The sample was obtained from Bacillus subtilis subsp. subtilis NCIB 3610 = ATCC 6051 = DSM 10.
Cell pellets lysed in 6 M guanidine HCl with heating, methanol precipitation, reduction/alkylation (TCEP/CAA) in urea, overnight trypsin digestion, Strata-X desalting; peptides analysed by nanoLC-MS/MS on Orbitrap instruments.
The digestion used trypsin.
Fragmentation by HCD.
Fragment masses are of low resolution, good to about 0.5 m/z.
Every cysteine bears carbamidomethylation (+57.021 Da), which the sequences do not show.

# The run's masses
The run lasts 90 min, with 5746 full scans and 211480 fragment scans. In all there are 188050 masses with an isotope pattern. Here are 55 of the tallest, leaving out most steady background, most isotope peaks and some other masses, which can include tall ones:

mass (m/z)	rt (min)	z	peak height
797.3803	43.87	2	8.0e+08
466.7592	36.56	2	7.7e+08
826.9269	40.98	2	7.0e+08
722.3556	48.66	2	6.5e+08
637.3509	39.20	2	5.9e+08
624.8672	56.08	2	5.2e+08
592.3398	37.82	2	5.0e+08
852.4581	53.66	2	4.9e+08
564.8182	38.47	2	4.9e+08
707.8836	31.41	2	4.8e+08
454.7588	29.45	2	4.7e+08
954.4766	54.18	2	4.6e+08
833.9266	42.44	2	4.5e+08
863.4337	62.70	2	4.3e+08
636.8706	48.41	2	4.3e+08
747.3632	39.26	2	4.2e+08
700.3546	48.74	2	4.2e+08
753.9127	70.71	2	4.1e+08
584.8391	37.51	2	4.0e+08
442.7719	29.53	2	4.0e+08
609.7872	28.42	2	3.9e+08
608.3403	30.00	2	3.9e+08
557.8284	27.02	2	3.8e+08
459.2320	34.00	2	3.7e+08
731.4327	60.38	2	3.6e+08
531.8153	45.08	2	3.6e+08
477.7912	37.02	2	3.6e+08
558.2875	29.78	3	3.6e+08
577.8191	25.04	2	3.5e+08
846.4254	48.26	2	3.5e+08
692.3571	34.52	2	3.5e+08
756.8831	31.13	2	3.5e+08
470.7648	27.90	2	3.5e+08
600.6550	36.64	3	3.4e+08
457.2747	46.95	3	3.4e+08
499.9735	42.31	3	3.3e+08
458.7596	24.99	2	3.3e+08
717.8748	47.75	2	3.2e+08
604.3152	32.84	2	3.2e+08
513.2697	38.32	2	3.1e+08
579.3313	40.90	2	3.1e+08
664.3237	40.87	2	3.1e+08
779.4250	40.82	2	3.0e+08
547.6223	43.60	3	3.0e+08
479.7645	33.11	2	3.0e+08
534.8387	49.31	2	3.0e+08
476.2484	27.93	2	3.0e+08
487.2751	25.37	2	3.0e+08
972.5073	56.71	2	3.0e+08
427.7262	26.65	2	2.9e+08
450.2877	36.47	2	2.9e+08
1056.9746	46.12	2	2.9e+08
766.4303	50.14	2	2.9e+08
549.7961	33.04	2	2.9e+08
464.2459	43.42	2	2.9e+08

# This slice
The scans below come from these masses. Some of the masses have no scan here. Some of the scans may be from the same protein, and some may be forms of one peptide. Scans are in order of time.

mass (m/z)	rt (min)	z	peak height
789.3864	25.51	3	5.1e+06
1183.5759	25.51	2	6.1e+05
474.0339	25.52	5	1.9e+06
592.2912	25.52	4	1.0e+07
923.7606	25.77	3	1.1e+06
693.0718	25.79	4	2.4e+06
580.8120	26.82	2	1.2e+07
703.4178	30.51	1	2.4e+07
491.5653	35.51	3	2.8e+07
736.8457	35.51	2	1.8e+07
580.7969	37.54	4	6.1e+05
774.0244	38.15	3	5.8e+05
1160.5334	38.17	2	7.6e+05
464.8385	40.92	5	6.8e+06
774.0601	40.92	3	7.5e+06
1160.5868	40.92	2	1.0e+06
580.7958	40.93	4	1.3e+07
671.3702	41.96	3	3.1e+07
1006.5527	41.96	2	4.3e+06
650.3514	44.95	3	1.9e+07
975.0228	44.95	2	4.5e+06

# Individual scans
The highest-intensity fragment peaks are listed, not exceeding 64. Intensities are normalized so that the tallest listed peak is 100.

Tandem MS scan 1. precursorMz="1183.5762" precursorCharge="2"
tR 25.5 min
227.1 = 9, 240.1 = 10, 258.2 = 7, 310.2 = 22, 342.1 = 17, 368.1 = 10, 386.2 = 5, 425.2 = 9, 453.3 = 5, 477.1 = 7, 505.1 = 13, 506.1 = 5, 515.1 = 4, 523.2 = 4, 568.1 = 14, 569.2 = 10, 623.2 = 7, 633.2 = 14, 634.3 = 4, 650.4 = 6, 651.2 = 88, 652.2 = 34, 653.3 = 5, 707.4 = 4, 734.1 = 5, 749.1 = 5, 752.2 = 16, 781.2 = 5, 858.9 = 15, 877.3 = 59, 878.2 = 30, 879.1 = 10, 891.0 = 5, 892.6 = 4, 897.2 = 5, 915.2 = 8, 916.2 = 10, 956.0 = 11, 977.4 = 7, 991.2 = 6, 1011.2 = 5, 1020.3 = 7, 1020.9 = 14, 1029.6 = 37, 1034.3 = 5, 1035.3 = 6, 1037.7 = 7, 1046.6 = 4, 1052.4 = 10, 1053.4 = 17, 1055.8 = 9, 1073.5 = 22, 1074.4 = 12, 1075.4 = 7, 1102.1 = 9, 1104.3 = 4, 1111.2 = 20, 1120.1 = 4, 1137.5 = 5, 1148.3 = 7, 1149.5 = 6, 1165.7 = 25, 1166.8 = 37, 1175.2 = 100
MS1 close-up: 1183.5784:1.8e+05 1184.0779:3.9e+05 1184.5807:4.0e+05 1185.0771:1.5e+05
Peak assignments: 310.2 y2 +YK | 425.2 y3 +D | 877.3 y7 | 1073.5 y9 +PV | 991.2 y17 2+ | 386.2 b3 +EQQ | 752.2 b7 | 915.2 b8 +Y | 1052.4 b9 +H | 240.1 b2-H2O | 368.1 b3-H2O | 897.2 b8-H2O | 1034.3 b9-H2O | 1035.3 b9-NH3 | 623.2 a6 | 1137.5 a10 | 633.2 b6-H2O or y5-H2O | 651.2 y5 or b6 | 858.9 y14 2+ or b15 2+ | 878.2 y7 M+1 | 1074.4 y9 M+1
Shortlist: {"EQQAGHTYHIKPVPEPEDYK": "99%"}
From: Isochorismate synthase DhbC (dhbC, P45744)

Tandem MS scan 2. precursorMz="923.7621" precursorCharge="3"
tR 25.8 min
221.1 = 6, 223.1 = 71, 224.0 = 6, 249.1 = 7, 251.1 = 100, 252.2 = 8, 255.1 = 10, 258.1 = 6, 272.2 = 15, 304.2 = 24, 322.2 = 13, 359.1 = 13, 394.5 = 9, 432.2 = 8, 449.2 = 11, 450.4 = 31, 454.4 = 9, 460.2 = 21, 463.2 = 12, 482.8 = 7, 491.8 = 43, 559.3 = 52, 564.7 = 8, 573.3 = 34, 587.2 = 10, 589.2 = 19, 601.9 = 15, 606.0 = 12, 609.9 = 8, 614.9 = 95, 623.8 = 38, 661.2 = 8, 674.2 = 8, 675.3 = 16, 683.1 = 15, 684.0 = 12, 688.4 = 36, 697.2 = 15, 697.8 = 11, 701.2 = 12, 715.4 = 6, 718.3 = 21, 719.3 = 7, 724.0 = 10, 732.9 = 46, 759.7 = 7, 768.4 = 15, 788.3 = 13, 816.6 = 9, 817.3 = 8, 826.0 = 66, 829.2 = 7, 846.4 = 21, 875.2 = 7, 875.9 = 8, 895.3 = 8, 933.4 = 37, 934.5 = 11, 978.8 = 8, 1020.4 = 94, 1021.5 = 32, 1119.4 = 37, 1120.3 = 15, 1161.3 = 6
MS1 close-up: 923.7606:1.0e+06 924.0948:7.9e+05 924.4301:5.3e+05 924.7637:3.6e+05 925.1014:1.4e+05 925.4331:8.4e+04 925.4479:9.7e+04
Peak assignments: 272.2 y2 +PR | 359.1 y3 +S | 460.2 y4 +T | 589.2 y5 +E | 718.3 y6 +E | 846.4 y7 +Q | 933.4 y8 +S | 1020.4 y9 +S | 1119.4 y10 +V | 251.1 b2 +HL | 322.2 b3 +A | 587.2 b5 +QH | 701.2 b6 +N | 788.3 b7 +S | 394.5 b7 2+ | 463.2 b8 2+ +H | 491.8 b9 2+ +G | 573.3 b10 2+ +Y | 623.8 b11 2+ +T | 697.2 b12 2+ +F | 732.9 b13 2+ +A | 768.4 b14 2+ +A | 826.0 b15 2+ +D | 875.2 b16 2+ +V | 255.1 y2-NH3 | 829.2 y7-NH3 | 432.2 b4-H2O | 724.0 b13-H2O 2+ | 223.1 a2 | 559.3 a5 | 719.3 y6 M+1 | 934.5 y8 M+1 | 1021.5 y9 M+1 | 1120.3 y10 M+1
Shortlist: {"HLAQHNSHGYTFAADVSSQEETSPR": "99%"}
From: Isochorismate synthase DhbC (dhbC, P45744)

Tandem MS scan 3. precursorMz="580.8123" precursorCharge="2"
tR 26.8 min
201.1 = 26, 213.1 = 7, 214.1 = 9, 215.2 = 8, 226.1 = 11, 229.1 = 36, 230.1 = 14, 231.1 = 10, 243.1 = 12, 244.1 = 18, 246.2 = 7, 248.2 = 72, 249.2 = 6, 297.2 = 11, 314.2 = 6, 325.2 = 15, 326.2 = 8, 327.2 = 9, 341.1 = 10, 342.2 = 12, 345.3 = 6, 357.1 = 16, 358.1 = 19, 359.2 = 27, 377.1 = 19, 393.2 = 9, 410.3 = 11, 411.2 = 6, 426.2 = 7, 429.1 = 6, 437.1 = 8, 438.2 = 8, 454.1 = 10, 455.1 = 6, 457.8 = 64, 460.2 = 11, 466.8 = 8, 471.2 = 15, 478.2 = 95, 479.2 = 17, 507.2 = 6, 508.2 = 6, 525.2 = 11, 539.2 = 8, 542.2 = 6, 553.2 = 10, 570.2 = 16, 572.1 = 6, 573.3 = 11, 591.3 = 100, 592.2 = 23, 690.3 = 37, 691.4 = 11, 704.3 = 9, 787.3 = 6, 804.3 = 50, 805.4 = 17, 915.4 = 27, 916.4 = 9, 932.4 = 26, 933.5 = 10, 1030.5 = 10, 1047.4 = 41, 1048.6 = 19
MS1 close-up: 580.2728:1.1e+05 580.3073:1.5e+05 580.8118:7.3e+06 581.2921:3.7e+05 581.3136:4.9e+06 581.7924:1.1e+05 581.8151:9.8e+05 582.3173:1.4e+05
Peak assignments: 248.2 y2 +TK | 377.1 y3 +E | 478.2 y4 +T | 591.3 y5 +I | 690.3 y6 +V | 804.3 y7 +N | 932.4 y8 +Q | 466.8 y8 2+ | 1047.4 y9 +D | 229.1 b2 +LD | 357.1 b3 +Q | 471.2 b4 +N | 570.2 b5 +V | 359.2 y3-H2O | 460.2 y4-H2O | 573.3 y5-H2O | 787.3 y7-NH3 | 457.8 y8-H2O 2+ | 1030.5 y9-NH3 | 454.1 b4-NH3 | 553.2 b5-NH3 | 201.1 a2 | 542.2 a5 | 479.2 y4 M+1 | 592.2 y5 M+1 | 691.4 y6 M+1 | 805.4 y7 M+1 | 933.5 y8 M+1 | 1048.6 y9 M+1
Shortlist: {"LDQNVITETK": "99%"}
From: Isochorismate synthase DhbC (dhbC, P45744)

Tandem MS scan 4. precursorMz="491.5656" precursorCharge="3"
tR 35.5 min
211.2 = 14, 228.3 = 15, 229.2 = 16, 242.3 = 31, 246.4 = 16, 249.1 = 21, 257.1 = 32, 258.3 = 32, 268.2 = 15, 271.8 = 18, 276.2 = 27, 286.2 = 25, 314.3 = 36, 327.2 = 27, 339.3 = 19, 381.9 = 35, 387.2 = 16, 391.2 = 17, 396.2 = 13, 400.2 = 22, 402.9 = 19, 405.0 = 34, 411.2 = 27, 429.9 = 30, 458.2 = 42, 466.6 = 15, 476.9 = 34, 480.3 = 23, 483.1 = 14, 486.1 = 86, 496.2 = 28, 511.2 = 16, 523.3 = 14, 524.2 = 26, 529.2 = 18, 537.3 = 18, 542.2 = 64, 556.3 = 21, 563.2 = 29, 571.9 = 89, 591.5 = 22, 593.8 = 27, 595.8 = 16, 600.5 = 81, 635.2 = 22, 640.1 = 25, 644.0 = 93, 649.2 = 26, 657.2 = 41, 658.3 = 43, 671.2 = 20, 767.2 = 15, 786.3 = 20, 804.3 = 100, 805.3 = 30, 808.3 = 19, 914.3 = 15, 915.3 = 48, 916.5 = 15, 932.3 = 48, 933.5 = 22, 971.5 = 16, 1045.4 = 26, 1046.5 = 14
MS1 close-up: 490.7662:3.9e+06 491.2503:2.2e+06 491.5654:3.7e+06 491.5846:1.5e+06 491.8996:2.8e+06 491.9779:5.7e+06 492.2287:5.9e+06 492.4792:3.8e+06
Peak assignments: 276.2 y2 +EK | 405.0 y3 +E | 542.2 y4 +H | 271.8 y4 2+ | 657.2 y5 +D | 804.3 y6 +F | 402.9 y6 2+ | 932.3 y7 +Q | 1045.4 y8 +L | 571.9 y9 2+ +P | 600.5 y10 2+ +G | 644.0 y11 2+ +S | 786.3 y6-H2O | 466.6 y7 2+ or b8 2+ | 523.3 y8 2+ or b5-H2O | 805.3 y6 M+1 | 933.5 y7 M+1 | 1046.5 y8 M+1
Shortlist: {"WSGPLQFDHEEK": "99%"}
From: Isochorismate synthase DhbC (dhbC, P45744)

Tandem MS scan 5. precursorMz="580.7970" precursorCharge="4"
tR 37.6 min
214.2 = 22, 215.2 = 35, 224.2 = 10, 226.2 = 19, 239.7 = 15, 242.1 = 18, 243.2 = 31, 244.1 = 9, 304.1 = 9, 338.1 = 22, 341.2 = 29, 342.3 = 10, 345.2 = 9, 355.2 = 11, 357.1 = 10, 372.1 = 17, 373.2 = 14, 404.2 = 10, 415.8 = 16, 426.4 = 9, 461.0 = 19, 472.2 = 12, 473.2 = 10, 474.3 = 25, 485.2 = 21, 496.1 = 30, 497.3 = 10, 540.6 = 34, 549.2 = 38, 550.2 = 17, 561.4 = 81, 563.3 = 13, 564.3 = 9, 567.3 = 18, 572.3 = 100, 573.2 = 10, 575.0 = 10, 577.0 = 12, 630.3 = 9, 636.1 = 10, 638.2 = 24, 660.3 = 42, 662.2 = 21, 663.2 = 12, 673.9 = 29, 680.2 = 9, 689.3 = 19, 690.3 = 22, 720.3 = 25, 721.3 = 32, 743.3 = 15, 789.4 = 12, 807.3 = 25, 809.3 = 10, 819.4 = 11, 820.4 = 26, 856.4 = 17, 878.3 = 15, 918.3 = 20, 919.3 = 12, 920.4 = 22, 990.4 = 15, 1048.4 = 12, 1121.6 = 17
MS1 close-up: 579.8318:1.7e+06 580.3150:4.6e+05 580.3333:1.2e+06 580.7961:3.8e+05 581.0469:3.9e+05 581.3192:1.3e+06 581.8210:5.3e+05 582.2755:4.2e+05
Peak assignments: 496.1 y4 | 567.3 y5 +A | 680.2 y6 +L | 540.6 y14 3+ | 338.1 b3 +AEH | 226.2 b4 2+ +L | 415.8 b7 2+ +LHE | 1121.6 b9 +YQ | 561.4 b9 2+ | 673.9 b12 2+ +PGA | 638.2 b11 2+ or b17 3+
Shortlist: {"AEHLLHEYQPGAFFLASPHR": "99%"}
From: Isochorismate synthase DhbC (dhbC, P45744)

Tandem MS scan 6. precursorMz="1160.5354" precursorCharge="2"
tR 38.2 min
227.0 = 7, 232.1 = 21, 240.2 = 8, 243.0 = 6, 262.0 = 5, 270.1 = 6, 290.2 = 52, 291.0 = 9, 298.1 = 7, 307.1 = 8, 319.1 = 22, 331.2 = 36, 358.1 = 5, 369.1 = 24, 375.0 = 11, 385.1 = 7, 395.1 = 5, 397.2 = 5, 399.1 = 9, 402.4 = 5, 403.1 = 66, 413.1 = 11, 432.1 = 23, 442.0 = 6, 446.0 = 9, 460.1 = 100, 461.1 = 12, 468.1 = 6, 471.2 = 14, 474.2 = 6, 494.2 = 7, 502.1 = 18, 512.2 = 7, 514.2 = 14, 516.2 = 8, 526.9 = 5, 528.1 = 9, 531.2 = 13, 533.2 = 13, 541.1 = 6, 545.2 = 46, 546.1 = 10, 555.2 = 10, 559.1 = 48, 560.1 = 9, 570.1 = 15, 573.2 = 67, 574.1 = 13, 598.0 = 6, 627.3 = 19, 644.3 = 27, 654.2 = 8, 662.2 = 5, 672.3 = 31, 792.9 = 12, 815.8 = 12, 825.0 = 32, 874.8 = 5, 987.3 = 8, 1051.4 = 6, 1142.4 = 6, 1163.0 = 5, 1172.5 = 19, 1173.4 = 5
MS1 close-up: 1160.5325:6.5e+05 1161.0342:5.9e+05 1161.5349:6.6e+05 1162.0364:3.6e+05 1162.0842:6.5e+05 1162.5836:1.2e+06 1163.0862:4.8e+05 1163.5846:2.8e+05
Peak assignments: 232.1 y2 +GR | 319.1 y3 +S | 533.2 y5 +TL | 662.2 y6 +E | 1051.4 y9 +NQM(ox) | 825.0 y15 2+ | 331.2 b3 +GIC | 460.1 b4 +E | 573.2 b5 +I | 672.3 b6 +V | 516.2 y5-NH3 | 815.8 y15-H2O 2+ | 442.0 b4-H2O | 555.2 b5-H2O | 654.2 b6-H2O | 545.2 a5 | 432.1 y4 or a4 | 644.3 a6 or y6-H2O | 461.1 b4 M+1 | 574.1 b5 M+1
Shortlist: {"GICEIVPEADGQNQM(ox)ETLSGR": "99%"}
From: Isochorismate synthase DhbC (dhbC, P45744)

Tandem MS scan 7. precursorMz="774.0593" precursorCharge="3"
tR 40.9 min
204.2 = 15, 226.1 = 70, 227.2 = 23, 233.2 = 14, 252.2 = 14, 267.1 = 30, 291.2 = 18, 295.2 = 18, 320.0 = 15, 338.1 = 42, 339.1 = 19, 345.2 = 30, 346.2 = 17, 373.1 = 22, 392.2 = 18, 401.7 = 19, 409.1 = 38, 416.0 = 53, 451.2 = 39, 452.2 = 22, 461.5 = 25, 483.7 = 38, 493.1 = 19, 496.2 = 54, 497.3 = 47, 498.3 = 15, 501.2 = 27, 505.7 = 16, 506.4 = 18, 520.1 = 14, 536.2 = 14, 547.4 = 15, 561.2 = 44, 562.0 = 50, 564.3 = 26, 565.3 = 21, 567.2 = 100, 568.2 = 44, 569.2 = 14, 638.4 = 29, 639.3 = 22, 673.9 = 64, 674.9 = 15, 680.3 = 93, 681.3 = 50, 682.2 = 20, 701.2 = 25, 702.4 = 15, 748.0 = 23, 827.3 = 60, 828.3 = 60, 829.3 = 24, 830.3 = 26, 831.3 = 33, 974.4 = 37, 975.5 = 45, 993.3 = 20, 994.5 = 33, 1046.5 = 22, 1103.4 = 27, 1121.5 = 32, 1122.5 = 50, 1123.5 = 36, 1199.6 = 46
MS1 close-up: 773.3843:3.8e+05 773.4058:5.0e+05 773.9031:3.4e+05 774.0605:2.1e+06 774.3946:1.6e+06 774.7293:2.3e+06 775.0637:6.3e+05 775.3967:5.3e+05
The same neutral mass as scan 5, in a different charge state, but 3 min later. The peaks in common include that scan's b3, b4 2+, b9, b9 2+, b12 2+, y4, y5 and y6.
Peak assignments: 409.1 y3 +PHR | 496.2 y4 +S | 567.2 y5 +A | 680.3 y6 +L | 827.3 y7 +F | 974.4 y8 +F | 1199.6 y11 +PGA | 338.1 b3 +AEH | 451.2 b4 +L | 226.1 b4 2+ | 564.3 b5 +L | 701.2 b6 +H | 830.3 b7 +E | 993.3 b8 +Y | 1121.5 b9 +Q | 561.2 b9 2+ | 638.4 b11 2+ +PG | 673.9 b12 2+ +A | 320.0 b3-H2O | 1103.4 b9-H2O | 536.2 a5 | 568.2 y5 M+1 | 681.3 y6 M+1 | 702.4 b6 M+1
Shortlist: {"AEHLLHEYQPGAFFLASPHR": "99%"}
From: Isochorismate synthase DhbC (dhbC, P45744)

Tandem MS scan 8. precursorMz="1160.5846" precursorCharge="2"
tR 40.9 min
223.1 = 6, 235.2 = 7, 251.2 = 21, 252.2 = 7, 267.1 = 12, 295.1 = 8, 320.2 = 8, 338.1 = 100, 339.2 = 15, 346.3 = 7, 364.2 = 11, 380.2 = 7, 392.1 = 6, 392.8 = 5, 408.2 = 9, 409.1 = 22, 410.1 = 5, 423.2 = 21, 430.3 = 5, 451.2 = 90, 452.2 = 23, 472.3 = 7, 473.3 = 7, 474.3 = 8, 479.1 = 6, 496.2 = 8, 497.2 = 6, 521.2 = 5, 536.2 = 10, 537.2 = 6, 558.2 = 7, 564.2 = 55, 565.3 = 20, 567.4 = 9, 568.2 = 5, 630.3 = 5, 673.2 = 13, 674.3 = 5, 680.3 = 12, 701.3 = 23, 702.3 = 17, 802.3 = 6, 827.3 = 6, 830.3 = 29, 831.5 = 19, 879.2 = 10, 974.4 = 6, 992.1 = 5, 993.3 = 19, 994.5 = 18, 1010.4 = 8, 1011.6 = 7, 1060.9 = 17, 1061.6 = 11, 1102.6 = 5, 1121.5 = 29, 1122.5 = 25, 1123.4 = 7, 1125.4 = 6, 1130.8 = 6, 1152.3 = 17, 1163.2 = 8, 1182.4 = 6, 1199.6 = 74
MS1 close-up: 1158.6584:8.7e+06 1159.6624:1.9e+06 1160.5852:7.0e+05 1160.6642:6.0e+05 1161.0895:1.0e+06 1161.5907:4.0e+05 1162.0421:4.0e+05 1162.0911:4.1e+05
Same neutral mass as scan 7, in a different charge state and at about the same time. Shared peaks include scan 7's b9, y3, y4, y5, y6, y7, y8 and y11.
Peak assignments: 409.1 y3 +PHR | 496.2 y4 +S | 567.4 y5 +A | 680.3 y6 +L | 827.3 y7 +F | 974.4 y8 +F | 1102.6 y10 +GA | 1199.6 y11 +P | 879.2 y15 2+ | 992.1 y17 2+ +LL | 338.1 b3 +AEH | 451.2 b4 +L | 564.2 b5 +L | 701.3 b6 +H | 830.3 b7 +E | 993.3 b8 +Y | 1121.5 b9 +Q | 295.1 y2-NH3 | 392.1 y3-NH3 | 479.1 y4-NH3 | 423.2 a4 | 536.2 a5 | 673.2 a6 | 802.3 a7 | 410.1 y3 M+1 | 452.2 b4 M+1 | 565.3 b5 M+1 | 831.5 b7 M+1 | 1122.5 b9 M+1
Shortlist: {"AEHLLHEYQPGAFFLASPHR": "99%"}
From: Isochorismate synthase DhbC (dhbC, P45744)

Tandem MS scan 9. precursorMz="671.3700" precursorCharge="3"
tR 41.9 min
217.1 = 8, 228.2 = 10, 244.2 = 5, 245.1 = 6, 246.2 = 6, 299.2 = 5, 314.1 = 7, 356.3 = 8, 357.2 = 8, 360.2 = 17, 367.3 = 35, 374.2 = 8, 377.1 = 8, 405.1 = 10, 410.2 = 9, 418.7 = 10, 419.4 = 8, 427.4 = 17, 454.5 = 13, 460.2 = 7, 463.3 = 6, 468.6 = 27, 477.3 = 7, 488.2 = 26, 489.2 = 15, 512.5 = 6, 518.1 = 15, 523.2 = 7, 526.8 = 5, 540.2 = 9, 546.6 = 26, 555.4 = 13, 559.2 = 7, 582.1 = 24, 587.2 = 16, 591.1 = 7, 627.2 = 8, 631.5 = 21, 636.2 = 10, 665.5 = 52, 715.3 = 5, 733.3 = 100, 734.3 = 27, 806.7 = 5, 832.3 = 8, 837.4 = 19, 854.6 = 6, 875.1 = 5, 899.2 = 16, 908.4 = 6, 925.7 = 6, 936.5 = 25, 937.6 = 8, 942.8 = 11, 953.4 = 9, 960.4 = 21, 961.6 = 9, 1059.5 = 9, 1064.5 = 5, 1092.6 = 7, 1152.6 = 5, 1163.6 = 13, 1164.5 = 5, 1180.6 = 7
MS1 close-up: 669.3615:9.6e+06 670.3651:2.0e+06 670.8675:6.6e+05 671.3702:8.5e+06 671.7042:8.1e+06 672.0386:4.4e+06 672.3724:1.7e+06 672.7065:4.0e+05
Peak assignments: 246.2 y2 +VK | 374.2 y3 +Q | 489.2 y4 +D | 733.3 y6 +PF | 367.3 y6 2+ | 832.3 y7 +V | 960.4 y9 +GA | 1059.5 y10 +V | 806.7 y15 2+ | 899.2 y17 2+ +GQ | 942.8 y18 2+ +S | 488.2 b5 | 953.4 b9 | 477.3 b9 2+ | 526.8 b10 2+ +V | 555.4 b11 2+ +G | 1180.6 b12 +A | 591.1 b12 2+ | 228.2 y2-H2O | 356.3 y3-H2O | 715.3 y6-H2O | 627.2 b6-NH3 | 837.4 b8-NH3 | 1163.6 b12-NH3 | 631.5 b13-H2O 2+ | 460.2 a5 | 636.2 y5 or y12 2+ | 665.5 precursor-H2O 3+ | 734.3 y6 M+1 | 1164.5 b12-NH3 M+1
Shortlist: {"QSGQSRPLVVGAVPFDQVK": "99%"}
From: Isochorismate synthase DhbC (dhbC, P45744)

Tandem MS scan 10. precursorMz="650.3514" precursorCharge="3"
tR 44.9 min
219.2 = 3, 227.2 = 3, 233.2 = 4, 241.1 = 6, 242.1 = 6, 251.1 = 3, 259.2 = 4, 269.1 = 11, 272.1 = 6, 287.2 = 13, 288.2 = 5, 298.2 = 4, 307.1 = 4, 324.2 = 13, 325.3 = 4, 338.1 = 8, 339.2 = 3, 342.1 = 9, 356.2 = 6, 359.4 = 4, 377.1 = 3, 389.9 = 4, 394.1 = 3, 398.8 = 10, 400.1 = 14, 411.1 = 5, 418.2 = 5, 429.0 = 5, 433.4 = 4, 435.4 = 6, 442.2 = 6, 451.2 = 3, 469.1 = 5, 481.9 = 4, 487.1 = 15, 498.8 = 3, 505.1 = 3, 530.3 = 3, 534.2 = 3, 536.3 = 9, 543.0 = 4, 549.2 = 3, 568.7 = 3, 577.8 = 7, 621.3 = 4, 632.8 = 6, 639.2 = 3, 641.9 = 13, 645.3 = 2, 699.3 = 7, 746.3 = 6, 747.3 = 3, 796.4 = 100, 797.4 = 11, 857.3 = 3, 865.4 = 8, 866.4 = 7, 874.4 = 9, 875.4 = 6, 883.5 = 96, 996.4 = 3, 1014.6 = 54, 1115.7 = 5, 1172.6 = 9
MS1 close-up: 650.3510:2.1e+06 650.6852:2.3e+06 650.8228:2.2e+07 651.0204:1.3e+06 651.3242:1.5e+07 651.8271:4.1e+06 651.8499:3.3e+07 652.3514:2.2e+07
Peak assignments: 530.3 y4 | 645.3 y5 +D | 746.3 y6 +T | 874.4 y7 +Q | 543.0 y9 2+ +PI | 699.3 y12 2+ +SPE | 338.1 b3 +SLH | 451.2 b4 +L | 639.2 b6 +TS | 865.4 b8 +PE | 481.9 b9 2+ +P | 747.3 y6 M+1 | 875.4 y7 M+1
Shortlist: {"SLHLTSPEPIQTDELLR": "90%"}
From: Isochorismate synthase DhbC (dhbC, P45744)

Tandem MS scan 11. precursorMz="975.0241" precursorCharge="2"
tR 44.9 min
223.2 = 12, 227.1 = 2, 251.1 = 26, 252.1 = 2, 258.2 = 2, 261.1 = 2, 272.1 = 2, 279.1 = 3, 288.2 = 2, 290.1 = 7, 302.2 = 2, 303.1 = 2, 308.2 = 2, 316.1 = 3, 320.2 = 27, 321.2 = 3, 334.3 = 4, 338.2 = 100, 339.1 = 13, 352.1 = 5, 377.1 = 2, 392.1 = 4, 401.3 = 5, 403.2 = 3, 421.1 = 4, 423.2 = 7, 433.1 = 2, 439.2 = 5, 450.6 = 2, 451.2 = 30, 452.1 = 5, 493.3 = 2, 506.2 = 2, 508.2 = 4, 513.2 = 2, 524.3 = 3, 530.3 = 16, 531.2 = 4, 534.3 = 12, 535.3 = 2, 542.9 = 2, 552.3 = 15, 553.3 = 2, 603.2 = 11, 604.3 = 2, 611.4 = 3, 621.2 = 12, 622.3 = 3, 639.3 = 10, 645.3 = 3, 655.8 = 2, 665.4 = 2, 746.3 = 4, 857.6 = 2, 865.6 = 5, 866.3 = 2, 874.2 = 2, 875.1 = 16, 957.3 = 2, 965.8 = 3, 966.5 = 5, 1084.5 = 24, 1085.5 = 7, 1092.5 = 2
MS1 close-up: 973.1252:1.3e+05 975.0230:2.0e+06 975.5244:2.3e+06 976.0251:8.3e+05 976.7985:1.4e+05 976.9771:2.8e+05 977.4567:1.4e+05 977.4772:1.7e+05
Same neutral mass as scan 10, in a different charge state and at about the same time. Shared peaks include scan 10's b3, b4, b6, y4, y5 and y6.
Peak assignments: 288.2 y2 +LR | 401.3 y3 +L | 530.3 y4 +E | 645.3 y5 +D | 746.3 y6 +T | 1084.5 y9 +PIQ | 655.8 y11 2+ +PE | 875.1 y15 2+ | 338.2 b3 +SLH | 451.2 b4 +L | 552.3 b5 +T | 639.3 b6 +S | 513.2 y4-NH3 | 320.2 b3-H2O | 534.3 b5-H2O | 621.2 b6-H2O | 423.2 a4 | 524.3 a5 | 611.4 a6 | 452.1 b4 M+1 | 531.2 y4 M+1 | 535.3 b5-H2O M+1 | 553.3 b5 M+1 | 1085.5 y9 M+1
Shortlist: {"SLHLTSPEPIQTDELLR": "99%"}
From: Isochorismate synthase DhbC (dhbC, P45744)

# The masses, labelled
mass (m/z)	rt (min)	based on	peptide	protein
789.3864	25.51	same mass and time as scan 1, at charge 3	EQQAGHTYHIKPVPEPEDYK	dhbC
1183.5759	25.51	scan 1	EQQAGHTYHIKPVPEPEDYK	dhbC
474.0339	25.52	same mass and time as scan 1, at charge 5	EQQAGHTYHIKPVPEPEDYK	dhbC
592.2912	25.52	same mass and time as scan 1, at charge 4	EQQAGHTYHIKPVPEPEDYK	dhbC
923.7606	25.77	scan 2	HLAQHNSHGYTFAADVSSQEETSPR	dhbC
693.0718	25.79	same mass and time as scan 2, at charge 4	HLAQHNSHGYTFAADVSSQEETSPR	dhbC
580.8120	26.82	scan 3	LDQNVITETK	dhbC
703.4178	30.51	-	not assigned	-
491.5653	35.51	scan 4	WSGPLQFDHEEK	dhbC
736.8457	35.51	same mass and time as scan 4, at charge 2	WSGPLQFDHEEK	dhbC
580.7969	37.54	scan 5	AEHLLHEYQPGAFFLASPHR	dhbC
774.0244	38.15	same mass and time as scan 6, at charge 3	GICEIVPEADGQNQM(ox)ETLSGR	dhbC
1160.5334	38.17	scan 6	GICEIVPEADGQNQM(ox)ETLSGR	dhbC
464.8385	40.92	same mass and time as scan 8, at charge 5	AEHLLHEYQPGAFFLASPHR	dhbC
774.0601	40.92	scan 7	AEHLLHEYQPGAFFLASPHR	dhbC
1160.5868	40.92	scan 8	AEHLLHEYQPGAFFLASPHR	dhbC
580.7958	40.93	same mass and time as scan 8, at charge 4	AEHLLHEYQPGAFFLASPHR	dhbC
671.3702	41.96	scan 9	QSGQSRPLVVGAVPFDQVK	dhbC
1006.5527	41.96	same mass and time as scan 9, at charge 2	QSGQSRPLVVGAVPFDQVK	dhbC
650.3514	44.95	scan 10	SLHLTSPEPIQTDELLR	dhbC
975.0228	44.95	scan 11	SLHLTSPEPIQTDELLR	dhbC

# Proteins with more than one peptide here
- Scans 1, 2, 3, 4, 5, 6, 7, 8, 9, 10 and 11: 8 peptides of Isochorismate synthase DhbC (dhbC, P45744). These scans cover residues 2-31, 37-57, 67-85, 97-128 and 151-192 of its 398 residues.